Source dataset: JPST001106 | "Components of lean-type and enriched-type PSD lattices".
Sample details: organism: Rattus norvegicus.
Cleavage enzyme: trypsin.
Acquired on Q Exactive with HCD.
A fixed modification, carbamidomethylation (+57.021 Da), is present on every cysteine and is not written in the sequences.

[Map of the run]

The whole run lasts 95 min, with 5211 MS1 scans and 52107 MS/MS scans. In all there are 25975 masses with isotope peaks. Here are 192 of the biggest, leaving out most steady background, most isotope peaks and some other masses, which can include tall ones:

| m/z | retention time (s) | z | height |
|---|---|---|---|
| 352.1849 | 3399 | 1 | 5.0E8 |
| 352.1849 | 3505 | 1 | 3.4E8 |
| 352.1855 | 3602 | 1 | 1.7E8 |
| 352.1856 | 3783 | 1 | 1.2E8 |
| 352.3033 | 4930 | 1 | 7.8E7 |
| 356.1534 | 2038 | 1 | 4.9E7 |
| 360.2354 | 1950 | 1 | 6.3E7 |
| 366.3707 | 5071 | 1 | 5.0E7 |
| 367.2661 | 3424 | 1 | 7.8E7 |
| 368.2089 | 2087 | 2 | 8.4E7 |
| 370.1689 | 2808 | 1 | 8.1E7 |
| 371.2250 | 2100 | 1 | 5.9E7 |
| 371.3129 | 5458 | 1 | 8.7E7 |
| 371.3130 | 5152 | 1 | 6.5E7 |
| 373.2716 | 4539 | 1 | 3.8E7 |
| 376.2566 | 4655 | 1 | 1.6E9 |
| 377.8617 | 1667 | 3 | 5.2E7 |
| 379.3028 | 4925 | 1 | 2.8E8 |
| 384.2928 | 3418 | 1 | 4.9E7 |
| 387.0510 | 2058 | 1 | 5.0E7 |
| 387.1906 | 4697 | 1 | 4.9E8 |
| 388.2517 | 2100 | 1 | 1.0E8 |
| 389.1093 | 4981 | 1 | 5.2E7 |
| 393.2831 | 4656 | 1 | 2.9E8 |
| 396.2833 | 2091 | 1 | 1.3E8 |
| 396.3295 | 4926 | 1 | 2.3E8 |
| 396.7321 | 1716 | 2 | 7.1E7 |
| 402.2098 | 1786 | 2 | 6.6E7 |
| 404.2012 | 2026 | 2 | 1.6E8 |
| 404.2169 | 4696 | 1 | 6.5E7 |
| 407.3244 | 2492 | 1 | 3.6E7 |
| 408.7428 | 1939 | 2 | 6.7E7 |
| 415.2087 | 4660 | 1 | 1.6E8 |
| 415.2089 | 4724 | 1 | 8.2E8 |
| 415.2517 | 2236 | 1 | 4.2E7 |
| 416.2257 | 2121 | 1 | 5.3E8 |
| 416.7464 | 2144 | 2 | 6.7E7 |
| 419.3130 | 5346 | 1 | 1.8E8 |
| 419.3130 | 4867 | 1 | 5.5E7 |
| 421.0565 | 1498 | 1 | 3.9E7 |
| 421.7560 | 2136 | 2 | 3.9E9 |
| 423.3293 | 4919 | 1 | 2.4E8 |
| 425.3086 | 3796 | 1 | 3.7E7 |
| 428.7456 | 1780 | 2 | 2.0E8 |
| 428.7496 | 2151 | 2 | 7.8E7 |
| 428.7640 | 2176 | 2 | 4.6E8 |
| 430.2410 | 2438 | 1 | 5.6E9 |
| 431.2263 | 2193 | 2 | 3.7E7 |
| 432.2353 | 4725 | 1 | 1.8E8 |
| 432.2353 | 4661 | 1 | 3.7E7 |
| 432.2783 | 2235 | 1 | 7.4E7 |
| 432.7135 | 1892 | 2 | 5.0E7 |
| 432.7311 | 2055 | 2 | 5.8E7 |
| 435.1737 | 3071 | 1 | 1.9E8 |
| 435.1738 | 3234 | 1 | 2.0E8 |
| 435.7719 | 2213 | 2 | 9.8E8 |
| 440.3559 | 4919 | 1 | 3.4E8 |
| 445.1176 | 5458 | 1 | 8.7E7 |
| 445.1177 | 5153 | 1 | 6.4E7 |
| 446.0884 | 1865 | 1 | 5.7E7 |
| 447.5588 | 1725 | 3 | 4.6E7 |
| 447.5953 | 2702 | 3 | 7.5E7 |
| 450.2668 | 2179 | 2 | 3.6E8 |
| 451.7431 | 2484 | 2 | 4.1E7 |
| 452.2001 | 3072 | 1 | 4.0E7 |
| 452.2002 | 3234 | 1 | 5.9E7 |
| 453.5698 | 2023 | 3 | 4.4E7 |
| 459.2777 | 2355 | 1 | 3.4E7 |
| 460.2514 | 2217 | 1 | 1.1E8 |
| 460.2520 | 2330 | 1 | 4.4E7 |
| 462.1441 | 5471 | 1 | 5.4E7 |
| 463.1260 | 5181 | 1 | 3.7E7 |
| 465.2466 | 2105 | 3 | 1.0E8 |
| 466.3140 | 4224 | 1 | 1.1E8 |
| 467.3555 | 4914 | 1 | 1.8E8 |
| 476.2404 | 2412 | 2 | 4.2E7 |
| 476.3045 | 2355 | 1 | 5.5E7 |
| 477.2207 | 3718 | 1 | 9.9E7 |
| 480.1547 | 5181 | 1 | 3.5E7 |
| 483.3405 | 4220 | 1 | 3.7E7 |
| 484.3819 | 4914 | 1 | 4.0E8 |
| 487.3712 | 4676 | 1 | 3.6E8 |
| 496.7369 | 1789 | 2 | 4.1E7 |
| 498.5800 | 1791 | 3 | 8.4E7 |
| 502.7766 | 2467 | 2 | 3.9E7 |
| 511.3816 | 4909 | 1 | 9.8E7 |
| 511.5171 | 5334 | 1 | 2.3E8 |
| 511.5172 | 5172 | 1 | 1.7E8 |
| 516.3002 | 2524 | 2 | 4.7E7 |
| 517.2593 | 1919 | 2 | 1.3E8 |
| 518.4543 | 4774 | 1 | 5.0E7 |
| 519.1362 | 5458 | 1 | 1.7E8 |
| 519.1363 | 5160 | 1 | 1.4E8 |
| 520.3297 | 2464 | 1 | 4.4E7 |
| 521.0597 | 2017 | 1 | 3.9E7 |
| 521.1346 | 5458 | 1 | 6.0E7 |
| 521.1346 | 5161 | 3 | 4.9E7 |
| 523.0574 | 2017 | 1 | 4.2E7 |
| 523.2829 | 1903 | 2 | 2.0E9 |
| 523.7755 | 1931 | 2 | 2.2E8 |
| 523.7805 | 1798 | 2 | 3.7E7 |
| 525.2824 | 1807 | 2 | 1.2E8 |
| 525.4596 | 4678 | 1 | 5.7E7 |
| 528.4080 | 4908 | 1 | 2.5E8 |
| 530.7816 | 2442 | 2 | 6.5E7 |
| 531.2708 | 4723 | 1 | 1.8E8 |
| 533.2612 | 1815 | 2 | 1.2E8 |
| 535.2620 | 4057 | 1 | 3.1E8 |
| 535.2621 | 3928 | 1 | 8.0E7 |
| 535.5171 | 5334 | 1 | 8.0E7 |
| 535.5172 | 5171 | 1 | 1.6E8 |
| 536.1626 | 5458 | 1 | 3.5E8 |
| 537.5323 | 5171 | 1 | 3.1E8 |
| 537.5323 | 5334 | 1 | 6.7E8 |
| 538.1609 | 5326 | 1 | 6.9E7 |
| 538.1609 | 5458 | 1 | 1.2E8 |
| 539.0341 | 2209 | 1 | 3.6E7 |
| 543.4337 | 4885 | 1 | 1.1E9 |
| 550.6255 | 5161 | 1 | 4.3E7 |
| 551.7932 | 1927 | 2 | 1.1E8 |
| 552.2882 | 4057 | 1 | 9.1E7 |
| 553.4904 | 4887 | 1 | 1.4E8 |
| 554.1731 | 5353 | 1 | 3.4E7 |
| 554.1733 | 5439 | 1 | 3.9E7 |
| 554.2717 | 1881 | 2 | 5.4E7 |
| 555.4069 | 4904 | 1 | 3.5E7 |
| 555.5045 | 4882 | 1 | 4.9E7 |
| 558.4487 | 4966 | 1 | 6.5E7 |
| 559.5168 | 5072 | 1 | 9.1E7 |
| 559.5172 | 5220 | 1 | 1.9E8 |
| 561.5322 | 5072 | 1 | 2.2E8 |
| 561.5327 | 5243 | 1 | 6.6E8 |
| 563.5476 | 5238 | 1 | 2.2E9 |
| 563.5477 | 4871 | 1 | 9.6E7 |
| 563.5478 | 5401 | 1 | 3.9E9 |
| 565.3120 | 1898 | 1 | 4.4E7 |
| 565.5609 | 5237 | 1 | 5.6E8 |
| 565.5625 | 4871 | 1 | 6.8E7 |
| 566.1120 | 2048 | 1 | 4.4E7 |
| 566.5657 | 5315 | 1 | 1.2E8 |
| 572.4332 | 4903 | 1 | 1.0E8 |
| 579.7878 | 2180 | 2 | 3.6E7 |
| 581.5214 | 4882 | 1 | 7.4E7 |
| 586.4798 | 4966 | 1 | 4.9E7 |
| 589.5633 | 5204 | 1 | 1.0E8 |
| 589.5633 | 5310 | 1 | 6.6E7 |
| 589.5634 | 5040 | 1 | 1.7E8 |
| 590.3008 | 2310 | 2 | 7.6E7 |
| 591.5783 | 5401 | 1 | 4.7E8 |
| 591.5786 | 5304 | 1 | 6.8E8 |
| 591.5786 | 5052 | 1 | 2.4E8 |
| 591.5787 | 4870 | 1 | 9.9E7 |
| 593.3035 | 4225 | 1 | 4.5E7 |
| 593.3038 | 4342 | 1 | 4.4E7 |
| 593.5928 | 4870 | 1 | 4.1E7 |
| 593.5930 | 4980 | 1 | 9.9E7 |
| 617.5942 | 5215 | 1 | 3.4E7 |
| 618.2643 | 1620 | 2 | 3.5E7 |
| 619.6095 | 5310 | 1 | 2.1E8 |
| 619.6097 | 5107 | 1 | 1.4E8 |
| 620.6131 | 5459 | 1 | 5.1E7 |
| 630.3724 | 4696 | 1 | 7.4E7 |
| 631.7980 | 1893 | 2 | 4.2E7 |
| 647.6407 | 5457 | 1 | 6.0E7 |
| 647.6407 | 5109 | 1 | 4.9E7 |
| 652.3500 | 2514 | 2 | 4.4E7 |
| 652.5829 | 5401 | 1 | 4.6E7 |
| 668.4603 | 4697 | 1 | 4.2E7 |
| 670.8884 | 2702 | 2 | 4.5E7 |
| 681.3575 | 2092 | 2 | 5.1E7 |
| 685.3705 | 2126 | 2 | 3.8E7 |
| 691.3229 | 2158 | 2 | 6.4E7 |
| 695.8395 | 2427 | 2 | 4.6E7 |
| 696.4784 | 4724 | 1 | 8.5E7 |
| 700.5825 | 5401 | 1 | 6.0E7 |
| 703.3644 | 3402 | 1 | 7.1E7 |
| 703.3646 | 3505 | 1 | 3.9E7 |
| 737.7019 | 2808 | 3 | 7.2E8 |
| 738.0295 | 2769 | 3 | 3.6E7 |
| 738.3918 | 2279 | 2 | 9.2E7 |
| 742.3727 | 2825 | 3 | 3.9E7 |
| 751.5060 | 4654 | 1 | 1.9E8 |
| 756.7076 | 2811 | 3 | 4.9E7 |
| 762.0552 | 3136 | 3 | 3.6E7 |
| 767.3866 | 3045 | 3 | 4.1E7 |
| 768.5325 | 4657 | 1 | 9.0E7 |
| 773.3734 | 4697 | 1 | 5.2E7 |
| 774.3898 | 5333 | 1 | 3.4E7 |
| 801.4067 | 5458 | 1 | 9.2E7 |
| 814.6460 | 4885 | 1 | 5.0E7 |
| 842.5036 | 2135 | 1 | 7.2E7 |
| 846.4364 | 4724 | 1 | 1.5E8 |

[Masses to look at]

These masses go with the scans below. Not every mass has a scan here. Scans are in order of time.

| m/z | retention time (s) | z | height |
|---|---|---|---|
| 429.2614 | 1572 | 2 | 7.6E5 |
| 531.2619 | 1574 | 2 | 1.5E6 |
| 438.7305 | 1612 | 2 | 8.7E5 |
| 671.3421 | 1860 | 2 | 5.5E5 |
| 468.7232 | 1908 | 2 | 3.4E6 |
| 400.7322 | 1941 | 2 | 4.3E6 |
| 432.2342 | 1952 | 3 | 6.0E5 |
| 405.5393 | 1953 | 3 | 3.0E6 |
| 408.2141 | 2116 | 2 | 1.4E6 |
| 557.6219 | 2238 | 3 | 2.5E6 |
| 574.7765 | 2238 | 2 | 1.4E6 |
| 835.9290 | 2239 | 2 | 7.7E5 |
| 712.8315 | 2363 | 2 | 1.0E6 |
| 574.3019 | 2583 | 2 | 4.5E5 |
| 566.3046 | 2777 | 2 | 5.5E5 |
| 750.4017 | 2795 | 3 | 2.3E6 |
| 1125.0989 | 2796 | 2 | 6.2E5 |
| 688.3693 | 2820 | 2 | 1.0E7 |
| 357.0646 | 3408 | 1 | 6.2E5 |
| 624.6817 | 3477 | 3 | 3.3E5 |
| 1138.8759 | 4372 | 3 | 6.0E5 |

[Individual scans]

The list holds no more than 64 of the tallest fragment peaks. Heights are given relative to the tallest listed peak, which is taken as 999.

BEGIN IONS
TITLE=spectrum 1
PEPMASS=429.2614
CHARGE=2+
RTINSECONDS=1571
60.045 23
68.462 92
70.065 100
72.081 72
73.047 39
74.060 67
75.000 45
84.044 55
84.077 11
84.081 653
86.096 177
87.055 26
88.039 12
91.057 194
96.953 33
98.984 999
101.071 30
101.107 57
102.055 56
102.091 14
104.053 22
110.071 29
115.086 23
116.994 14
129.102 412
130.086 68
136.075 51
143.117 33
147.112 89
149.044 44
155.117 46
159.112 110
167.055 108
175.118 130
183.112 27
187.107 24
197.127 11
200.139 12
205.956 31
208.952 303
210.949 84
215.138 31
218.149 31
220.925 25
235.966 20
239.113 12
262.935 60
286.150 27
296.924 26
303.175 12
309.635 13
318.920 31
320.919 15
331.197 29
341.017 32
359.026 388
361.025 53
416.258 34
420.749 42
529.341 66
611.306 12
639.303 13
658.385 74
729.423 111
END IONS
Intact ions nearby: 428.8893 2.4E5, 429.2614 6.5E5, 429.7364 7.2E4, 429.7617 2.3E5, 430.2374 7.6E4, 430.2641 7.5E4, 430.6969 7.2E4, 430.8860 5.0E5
Fragment matches:
175.118	y1 +R
303.175	y2 +Q
416.258	y3 +L
529.341	y4 +L
658.385	y5 +E
729.423	y6 +A
200.139	b2 +KA
286.150	y2-NH3
183.112	b2-NH3
101.107	a1
420.749	parent-NH3(2+)
84.044	imm(E-H2O)
84.081	imm(K-NH3)
86.096	imm(L/I)
101.071	imm(Q)
102.055	imm(E)
Top candidate: KAELLQR [90%]

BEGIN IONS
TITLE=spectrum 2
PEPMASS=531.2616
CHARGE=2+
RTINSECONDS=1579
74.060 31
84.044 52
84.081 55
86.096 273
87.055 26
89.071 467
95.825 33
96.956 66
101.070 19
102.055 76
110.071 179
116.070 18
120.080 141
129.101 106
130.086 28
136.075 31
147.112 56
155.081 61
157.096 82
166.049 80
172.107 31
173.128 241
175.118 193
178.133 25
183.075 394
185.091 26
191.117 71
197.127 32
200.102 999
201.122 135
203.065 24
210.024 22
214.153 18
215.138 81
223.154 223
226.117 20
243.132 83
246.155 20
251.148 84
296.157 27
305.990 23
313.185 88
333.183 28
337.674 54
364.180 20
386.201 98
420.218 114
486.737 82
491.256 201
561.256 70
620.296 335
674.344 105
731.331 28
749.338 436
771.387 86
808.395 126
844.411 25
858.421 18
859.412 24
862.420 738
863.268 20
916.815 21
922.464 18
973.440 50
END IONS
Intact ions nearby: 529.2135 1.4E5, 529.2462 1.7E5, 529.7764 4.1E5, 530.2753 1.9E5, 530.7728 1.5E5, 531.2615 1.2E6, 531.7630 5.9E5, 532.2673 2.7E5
Fragment matches:
175.118	y1 +R
246.155	y2 +A
333.183	y3 +S
420.218	y4 +S
491.256	y5 +A
620.296	y6 +E
749.338	y7 +E
862.420	y8 +L
200.102	b2 +AQ
313.185	b3 +L
731.331	y7-H2O
844.411	y8-H2O
486.737	y9-H2O(2+)
183.075	b2-NH3
296.157	b3-NH3
172.107	a2
215.138	internal-LE-CO
243.132	internal-LE
84.044	imm(E-H2O)
86.096	imm(L/I)
101.070	imm(Q)
102.055	imm(E)
Top candidate: AQLEEASSAR [99%]

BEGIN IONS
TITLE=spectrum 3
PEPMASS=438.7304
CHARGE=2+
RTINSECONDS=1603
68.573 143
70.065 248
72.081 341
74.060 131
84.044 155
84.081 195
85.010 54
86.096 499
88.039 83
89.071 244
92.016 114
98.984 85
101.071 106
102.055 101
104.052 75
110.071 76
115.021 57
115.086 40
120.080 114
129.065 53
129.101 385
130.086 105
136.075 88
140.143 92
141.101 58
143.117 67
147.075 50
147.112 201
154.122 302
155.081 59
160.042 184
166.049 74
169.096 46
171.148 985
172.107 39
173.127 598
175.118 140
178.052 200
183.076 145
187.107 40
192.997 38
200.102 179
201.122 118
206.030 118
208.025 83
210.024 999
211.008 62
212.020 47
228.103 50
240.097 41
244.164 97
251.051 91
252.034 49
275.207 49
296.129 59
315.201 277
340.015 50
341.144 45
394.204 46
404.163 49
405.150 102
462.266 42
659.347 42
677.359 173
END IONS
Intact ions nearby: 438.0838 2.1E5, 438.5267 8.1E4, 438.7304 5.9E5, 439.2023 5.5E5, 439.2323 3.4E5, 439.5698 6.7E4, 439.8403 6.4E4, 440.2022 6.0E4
Fragment matches:
147.112	y1 +K
315.201	y3 +PA
462.266	y4 +F
677.359	y7 +AGS
200.102	b2 +AQ
129.101	y1-H2O
130.086	y1-NH3
201.122	y2-NH3
659.347	y7-H2O
394.204	y8-H2O(2+)
183.076	b2-NH3
172.107	a2
70.065	imm(P)
84.044	imm(Q-NH3)
84.081	imm(K-NH3)
101.071	imm(Q)
120.080	imm(F)
Top candidate: AQAGSFPAK [98%]

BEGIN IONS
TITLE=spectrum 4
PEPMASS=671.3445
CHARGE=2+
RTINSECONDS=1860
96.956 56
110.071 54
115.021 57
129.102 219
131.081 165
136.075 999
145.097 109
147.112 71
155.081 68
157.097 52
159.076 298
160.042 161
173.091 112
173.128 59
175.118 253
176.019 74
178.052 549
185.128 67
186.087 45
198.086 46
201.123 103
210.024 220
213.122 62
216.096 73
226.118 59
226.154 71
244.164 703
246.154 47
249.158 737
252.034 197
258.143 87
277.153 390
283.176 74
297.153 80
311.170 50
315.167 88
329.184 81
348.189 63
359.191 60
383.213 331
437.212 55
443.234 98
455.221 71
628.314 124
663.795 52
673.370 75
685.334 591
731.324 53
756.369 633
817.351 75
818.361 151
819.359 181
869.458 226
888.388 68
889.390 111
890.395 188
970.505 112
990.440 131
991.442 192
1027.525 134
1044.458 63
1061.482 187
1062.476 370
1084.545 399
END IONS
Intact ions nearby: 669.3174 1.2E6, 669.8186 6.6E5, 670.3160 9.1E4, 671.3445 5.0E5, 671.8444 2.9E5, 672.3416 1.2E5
Fragment matches:
175.118	y1 +R
443.234	y5
628.314	y7 +GQ
685.334	y8 +G
756.369	y9 +A
869.458	y10 +L
970.505	y11 +T
1027.525	y12 +G
1084.545	y13 +G
159.076	b2 +SA
258.143	b3 +V
315.167	b4 +G
297.153	b4-H2O
455.221	b6-H2O
131.081	a2
186.087	internal-AGG
198.086	internal-GGT-H2O
216.096	internal-GGT
Top candidate: SAVGGTLAGGQGGPGR [99%]

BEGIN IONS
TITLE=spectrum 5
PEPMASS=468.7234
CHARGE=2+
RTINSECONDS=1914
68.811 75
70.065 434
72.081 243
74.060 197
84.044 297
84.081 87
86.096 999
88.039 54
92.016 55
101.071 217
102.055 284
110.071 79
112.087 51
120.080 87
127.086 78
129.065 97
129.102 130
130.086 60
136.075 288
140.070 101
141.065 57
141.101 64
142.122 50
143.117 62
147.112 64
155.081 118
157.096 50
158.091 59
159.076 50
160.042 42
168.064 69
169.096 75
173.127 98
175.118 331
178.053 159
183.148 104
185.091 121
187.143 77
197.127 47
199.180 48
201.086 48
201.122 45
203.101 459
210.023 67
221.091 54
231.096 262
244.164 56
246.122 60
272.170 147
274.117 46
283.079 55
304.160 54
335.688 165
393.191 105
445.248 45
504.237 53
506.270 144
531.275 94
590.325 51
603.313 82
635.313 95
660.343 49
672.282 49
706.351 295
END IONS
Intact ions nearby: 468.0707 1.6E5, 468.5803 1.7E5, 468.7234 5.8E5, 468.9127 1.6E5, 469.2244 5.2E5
Fragment matches:
175.118	y1 +R
393.191	y3 +SM
506.270	y4 +L
635.313	y5 +E
706.351	y6 +A
231.096	b2 +TE
158.091	y1-NH3
74.060	a1
203.101	a2
84.044	imm(E-H2O)
86.096	imm(L/I)
102.055	imm(E)
112.087	imm(R-NH3)
Top candidate: TEAELSMR [99%]

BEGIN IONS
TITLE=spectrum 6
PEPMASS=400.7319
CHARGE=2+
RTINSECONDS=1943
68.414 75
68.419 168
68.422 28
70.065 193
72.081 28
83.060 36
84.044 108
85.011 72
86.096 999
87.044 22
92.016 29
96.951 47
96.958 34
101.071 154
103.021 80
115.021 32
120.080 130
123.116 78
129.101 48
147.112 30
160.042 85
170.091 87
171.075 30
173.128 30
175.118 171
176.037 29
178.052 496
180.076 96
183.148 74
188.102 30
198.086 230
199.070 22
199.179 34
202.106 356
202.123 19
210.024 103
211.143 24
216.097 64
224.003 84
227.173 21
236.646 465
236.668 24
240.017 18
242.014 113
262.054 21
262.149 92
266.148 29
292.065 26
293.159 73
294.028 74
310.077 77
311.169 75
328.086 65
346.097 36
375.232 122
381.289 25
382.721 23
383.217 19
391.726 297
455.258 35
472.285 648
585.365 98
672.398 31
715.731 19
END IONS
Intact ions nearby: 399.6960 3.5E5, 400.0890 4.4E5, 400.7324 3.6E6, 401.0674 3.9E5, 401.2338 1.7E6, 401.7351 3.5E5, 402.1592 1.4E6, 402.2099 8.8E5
Fragment matches:
175.118	y1 +R
262.149	y2 +S
375.232	y3 +L
472.285	y4 +P
236.646	y4(2+)
585.365	y5 +L
672.398	y6 +S
216.097	b2 +QS
455.258	y4-NH3
198.086	b2-H2O
199.070	b2-NH3
311.169	b3-H2O
101.071	a1
188.102	a2
391.726	parent-H2O(2+)
183.148	internal-LP-CO
211.143	internal-LP
70.065	imm(P)
84.044	imm(Q-NH3)
86.096	imm(L/I)
Top candidate: QSLPLSR [99%]

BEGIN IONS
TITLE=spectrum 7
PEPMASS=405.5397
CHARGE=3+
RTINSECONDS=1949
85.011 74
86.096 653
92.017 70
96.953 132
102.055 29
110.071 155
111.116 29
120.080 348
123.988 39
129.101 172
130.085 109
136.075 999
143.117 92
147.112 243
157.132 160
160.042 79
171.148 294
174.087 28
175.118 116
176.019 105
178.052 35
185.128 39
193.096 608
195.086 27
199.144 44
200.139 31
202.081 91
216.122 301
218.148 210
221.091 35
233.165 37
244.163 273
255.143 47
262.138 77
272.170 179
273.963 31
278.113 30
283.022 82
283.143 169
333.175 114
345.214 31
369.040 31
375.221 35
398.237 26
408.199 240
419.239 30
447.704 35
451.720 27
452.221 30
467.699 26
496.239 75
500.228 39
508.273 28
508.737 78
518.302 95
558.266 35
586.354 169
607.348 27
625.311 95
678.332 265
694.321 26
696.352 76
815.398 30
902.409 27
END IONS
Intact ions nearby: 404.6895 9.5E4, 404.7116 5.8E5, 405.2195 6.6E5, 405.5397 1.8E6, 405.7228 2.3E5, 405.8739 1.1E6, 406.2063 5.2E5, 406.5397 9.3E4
Fragment matches:
175.118	y1 +R
272.170	y2 +P
419.239	y3 +F
518.302	y4 +V
678.332	y5 +C
815.398	y6 +H
408.199	y6(2+)
902.409	y7 +S
451.720	y7(2+)
508.737	y8(2+) +N
558.266	y9(2+) +V
199.144	b2 +VV
255.143	y2-NH3
500.228	y8-NH3(2+)
171.148	a2
110.071	imm(H)
120.080	imm(F)
452.221	y7(2+) iso1
Top candidate: VVNSHCVFPR [99%]

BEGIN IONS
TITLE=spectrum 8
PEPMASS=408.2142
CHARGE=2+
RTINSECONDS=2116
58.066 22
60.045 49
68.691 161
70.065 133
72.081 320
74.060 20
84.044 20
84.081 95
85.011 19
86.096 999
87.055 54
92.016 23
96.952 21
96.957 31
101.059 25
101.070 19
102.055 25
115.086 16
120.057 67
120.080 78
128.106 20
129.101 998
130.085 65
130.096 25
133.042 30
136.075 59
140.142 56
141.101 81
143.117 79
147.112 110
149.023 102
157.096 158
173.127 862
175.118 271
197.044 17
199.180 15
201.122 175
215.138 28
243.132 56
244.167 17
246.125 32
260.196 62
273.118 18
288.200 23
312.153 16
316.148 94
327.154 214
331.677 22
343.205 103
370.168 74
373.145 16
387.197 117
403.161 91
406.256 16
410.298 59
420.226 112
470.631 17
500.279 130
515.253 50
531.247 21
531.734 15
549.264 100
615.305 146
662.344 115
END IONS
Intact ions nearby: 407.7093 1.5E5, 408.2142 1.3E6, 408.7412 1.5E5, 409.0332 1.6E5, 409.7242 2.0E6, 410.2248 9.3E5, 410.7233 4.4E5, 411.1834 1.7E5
Fragment matches:
175.118	y1 +R
387.197	y3 +PD
500.279	y4 +L
615.305	y5 +D
201.122	b2 +SL
316.148	b3 +D
273.118	y2-NH3
370.168	y3-NH3
60.045	a1
173.127	a2
70.065	imm(P)
86.096	imm(L/I)
Top candidate: SLDLPDR [85%]

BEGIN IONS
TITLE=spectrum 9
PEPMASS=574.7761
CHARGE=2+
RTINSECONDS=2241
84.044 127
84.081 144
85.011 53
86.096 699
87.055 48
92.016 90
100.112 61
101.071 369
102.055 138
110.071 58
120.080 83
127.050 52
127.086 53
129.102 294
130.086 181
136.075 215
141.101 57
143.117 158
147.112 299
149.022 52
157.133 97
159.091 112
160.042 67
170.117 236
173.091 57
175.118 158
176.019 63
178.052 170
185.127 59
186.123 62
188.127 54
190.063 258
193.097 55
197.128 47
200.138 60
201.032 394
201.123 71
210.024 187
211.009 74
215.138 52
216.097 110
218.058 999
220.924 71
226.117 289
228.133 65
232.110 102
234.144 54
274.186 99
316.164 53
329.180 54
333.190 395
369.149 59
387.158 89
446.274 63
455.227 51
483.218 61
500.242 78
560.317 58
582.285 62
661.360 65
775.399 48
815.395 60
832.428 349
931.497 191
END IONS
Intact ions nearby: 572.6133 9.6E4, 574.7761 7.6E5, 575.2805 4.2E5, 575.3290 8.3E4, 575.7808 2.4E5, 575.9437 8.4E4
Fragment matches:
147.112	y1 +K
333.190	y2 +W
446.274	y3 +I
560.317	y4 +N
661.360	y5 +T
775.399	y6 +N
832.428	y7 +G
931.497	y8 +V
218.058	b2 +GC
129.102	y1-H2O
130.086	y1-NH3
316.164	y2-NH3
815.395	y7-NH3
190.063	a2
200.138	internal-NI-CO
216.097	internal-NT
228.133	internal-NI
329.180	internal-TNI
387.158	internal-GNTN
84.081	imm(K-NH3)
86.096	imm(L/I)
87.055	imm(N)
159.091	imm(W)
Top candidate: GCVGNTNIWK [99%]

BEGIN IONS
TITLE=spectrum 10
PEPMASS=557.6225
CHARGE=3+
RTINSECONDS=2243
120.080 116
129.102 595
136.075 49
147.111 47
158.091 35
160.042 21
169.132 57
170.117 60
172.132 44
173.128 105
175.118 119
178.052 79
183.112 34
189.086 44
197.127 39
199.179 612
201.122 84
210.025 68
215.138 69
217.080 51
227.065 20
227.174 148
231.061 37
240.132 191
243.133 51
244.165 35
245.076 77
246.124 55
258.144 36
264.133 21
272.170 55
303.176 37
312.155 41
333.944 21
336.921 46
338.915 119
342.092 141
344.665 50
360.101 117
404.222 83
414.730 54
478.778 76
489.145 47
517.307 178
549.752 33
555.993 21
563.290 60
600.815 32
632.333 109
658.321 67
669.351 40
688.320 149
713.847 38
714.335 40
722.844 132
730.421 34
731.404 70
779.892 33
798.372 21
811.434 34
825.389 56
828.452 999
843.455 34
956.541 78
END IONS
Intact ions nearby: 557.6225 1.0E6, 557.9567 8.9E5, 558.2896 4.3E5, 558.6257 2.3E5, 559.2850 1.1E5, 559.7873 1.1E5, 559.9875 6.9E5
Fragment matches:
175.118	y1 +R
303.176	y3 +AG
404.222	y4 +T
517.307	y5 +L
632.333	y6 +D
731.404	y7 +V
828.452	y8 +P
414.730	y8(2+)
956.541	y9 +K
478.778	y9(2+)
600.815	y11(2+) +DE
658.321	y12(2+) +D
722.844	y13(2+) +E
227.174	b2 +II
158.091	y1-NH3
811.434	y8-NH3
713.847	y13-H2O(2+)
714.335	y13-NH3(2+)
825.389	b7-H2O
199.179	a2
169.132	internal-PV-CO
197.127	internal-PV
215.138	internal-LT
217.080	internal-ED-CO
227.065	internal-ED-H2O
231.061	internal-DD
240.132	internal-EK-H2O
243.133	internal-IE
245.076	internal-ED
258.144	internal-EK
312.155	internal-PVD
342.092	internal-EDD-H2O
360.101	internal-EDD
489.145	internal-EDDE
Top candidate: IIEDDEKPVDLTAGR [99%]

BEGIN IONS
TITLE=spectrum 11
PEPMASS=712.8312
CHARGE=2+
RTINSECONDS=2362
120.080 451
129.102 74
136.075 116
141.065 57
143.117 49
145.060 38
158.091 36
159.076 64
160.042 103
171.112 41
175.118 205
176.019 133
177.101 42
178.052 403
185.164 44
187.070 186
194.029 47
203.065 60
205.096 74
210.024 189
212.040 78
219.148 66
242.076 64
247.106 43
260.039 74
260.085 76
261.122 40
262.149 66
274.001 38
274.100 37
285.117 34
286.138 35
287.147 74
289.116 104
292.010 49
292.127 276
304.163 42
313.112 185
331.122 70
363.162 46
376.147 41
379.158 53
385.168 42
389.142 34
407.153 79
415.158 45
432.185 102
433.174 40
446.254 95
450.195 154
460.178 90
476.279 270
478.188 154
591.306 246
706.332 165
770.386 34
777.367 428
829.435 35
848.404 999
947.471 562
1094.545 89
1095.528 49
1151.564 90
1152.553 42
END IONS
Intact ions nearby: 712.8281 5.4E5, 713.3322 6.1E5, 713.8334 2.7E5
Fragment matches:
175.118	y1 +R
262.149	y2 +S
476.279	y4 +TL
591.306	y5 +D
706.332	y6 +D
777.367	y7 +A
848.404	y8 +A
947.471	y9 +V
1094.545	y10 +F
1151.564	y11 +G
187.070	b2 +AD
274.100	b3 +S
331.122	b4 +G
478.188	b5 +F
158.091	y1-NH3
313.112	b4-H2O
460.178	b5-H2O
159.076	a2
450.195	a5
143.117	internal-VA-CO
145.060	internal-SG
171.112	internal-VA
177.101	internal-GF-CO
203.065	internal-DS
205.096	internal-GF
242.076	internal-DSG-H2O
260.085	internal-DSG
292.127	internal-SGF
304.163	internal-GFV
407.153	internal-DSGF
120.080	imm(F)
Top candidate: ADSGFVAADDTLSR [99%]

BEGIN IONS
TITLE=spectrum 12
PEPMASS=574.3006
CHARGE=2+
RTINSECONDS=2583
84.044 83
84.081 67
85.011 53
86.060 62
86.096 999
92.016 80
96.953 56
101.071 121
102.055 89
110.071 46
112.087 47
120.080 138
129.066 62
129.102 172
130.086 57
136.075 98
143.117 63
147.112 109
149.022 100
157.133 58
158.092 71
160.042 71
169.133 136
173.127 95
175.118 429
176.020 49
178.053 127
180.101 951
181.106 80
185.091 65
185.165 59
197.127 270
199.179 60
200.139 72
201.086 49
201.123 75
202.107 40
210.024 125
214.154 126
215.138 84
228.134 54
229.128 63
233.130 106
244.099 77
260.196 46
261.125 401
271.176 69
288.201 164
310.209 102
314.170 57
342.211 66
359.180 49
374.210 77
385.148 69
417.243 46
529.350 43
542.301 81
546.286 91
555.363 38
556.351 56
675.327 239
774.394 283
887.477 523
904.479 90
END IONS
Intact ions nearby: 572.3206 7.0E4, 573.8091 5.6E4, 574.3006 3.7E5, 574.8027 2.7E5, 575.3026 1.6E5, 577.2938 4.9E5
Fragment matches:
175.118	y1 +R
288.201	y2 +L
417.243	y3 +E
546.286	y4 +E
675.327	y5 +E
774.394	y6 +V
887.477	y7 +L
261.125	b2 +LM[Oxidation]
374.210	b3 +L
158.092	y1-NH3
271.176	y2-NH3
197.127	b2-CH4SO
310.209	b3-CH4SO
233.130	a2
542.301	parent-CH4SO(2+)
84.044	imm(E-H2O)
86.096	imm(L/I)
102.055	imm(E)
112.087	imm(R-NH3)
Top candidate: LM[Oxidation]LVEEELR [99%]

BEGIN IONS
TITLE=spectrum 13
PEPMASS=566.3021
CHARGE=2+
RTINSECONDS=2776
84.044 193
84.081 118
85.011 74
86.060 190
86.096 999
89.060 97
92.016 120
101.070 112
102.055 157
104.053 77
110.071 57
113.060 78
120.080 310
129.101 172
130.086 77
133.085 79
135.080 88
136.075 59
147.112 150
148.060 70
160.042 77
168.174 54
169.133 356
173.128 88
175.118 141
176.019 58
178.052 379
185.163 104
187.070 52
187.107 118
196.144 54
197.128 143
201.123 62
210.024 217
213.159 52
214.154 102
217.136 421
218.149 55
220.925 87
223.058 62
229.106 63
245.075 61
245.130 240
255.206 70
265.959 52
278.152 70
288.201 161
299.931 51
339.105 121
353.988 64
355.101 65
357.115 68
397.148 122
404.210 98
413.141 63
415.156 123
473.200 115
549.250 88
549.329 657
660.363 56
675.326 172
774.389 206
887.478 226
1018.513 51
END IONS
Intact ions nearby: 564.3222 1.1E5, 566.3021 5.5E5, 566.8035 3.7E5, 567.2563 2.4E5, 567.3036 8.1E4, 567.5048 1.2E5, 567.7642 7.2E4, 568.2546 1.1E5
Compared with scan 12, this peptide measures about 16.00 Da lighter. Shared peaks include that scan's y1, y2, y5, y6 and y7. Shifted by that mass: that scan's b2 to 245.130.
Fragment matches:
175.118	y1 +R
288.201	y2 +L
675.326	y5 +EEE
774.389	y6 +V
887.478	y7 +L
1018.513	y8 +M
245.130	b2 +LM
217.136	a2
84.044	imm(E-H2O)
86.096	imm(L/I)
102.055	imm(E)
104.053	imm(M)
Top candidate: LMLVEEELR [99%]

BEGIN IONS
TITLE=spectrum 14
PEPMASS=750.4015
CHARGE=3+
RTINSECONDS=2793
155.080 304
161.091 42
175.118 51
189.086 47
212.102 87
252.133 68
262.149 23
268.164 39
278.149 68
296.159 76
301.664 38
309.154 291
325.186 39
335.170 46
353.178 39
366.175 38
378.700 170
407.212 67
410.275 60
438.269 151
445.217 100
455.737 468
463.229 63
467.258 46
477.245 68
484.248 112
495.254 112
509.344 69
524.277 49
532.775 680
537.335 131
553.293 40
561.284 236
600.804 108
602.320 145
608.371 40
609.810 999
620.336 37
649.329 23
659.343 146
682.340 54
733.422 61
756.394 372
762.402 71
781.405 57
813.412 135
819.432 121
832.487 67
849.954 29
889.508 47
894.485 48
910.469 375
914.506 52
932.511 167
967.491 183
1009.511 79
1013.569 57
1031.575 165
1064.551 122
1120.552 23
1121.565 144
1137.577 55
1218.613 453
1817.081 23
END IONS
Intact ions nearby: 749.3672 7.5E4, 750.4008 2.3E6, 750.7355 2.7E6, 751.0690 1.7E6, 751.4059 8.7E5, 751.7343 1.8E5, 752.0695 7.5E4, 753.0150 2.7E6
Fragment matches:
175.118	y1 +R
262.149	y2 +S
602.320	y6
301.664	y6(2+)
659.343	y7 +G
756.394	y8 +P
378.700	y8(2+)
813.412	y9 +G
407.212	y9(2+)
910.469	y10 +P
455.737	y10(2+)
967.491	y11 +G
484.248	y11(2+)
1064.551	y12 +P
532.775	y12(2+)
1121.565	y13 +G
561.284	y13(2+)
1218.613	y14 +P
609.810	y14(2+)
495.254	b6
649.329	b8 +PG
762.402	b9 +L
819.432	b10 +G
932.511	b11 +L
1031.575	b12 +V
600.804	y14-H2O(2+)
477.245	b6-H2O
914.506	b11-H2O
1013.569	b12-H2O
467.258	a6
155.080	internal-GP
212.102	internal-GPG
252.133	internal-GPP
268.164	internal-PGL
278.149	internal-PPT-H2O
296.159	internal-PPT
309.154	internal-PGPG
325.186	internal-PGLG
353.178	internal-GPPT
438.269	internal-PGLGL
463.229	internal-PGPGPG
537.335	internal-PGLGLV
Top candidate: AAGPPTPGLGLVPGPGPGPGPGSVSR [99%]

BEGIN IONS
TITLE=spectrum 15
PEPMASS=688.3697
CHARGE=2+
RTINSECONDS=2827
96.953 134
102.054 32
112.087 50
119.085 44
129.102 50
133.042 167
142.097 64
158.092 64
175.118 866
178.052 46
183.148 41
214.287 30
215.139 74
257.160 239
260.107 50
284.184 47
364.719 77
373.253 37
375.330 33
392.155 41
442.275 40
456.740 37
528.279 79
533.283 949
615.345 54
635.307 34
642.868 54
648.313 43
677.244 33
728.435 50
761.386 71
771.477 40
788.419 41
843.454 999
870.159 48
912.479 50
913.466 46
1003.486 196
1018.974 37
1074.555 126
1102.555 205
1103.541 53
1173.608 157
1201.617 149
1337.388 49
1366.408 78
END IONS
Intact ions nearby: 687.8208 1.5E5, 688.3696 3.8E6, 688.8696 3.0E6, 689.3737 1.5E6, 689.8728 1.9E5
Fragment matches: nothing assigned
Top candidate: no confident match

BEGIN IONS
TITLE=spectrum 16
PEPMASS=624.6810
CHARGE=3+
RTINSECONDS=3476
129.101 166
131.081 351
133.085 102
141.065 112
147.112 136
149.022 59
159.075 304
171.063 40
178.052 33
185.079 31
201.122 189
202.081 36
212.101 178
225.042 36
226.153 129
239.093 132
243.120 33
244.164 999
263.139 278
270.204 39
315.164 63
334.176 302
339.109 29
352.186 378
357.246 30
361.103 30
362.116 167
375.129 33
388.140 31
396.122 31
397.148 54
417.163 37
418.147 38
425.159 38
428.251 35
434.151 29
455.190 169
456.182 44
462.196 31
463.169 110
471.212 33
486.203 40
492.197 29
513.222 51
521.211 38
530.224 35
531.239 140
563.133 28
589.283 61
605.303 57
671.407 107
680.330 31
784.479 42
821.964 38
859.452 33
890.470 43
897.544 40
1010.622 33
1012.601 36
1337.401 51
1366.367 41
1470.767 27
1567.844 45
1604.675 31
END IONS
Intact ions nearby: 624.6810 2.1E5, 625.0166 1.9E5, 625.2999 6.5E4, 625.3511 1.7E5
Fragment matches:
147.112	y1 +K
244.164	y2 +P
357.246	y3 +I
671.407	y6 +SNL
784.479	y7 +L
1012.601	y9 +DI
821.964	y15(2+)
159.075	b2 +AS
129.101	y1-H2O
226.153	y2-H2O
141.065	b2-H2O
212.101	b3-H2O
131.081	a2
315.164	internal-LSN
Top candidate: ASASSTNLKDILSNLIPK [90%]

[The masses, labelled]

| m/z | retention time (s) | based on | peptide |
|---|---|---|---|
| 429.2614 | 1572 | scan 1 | KAELLQR |
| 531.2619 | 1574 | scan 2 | AQLEEASSAR |
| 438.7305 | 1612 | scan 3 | AQAGSFPAK |
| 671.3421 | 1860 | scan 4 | SAVGGTLAGGQGGPGR |
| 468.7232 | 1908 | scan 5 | TEAELSMR |
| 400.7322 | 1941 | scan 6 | QSLPLSR |
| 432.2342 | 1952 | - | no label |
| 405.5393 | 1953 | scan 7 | VVNSHCVFPR |
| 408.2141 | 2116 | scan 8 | SLDLPDR |
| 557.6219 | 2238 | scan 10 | IIEDDEKPVDLTAGR |
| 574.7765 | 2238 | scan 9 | GCVGNTNIWK |
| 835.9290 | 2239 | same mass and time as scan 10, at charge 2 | IIEDDEKPVDLTAGR |
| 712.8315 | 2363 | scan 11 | ADSGFVAADDTLSR |
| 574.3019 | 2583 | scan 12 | LM[Oxidation]LVEEELR |
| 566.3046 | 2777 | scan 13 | LMLVEEELR |
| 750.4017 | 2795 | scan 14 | AAGPPTPGLGLVPGPGPGPGPGSVSR |
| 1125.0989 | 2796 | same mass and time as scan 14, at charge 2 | AAGPPTPGLGLVPGPGPGPGPGSVSR |
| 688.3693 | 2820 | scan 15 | no label |
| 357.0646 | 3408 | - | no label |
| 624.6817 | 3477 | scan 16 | ASASSTNLKDILSNLIPK |
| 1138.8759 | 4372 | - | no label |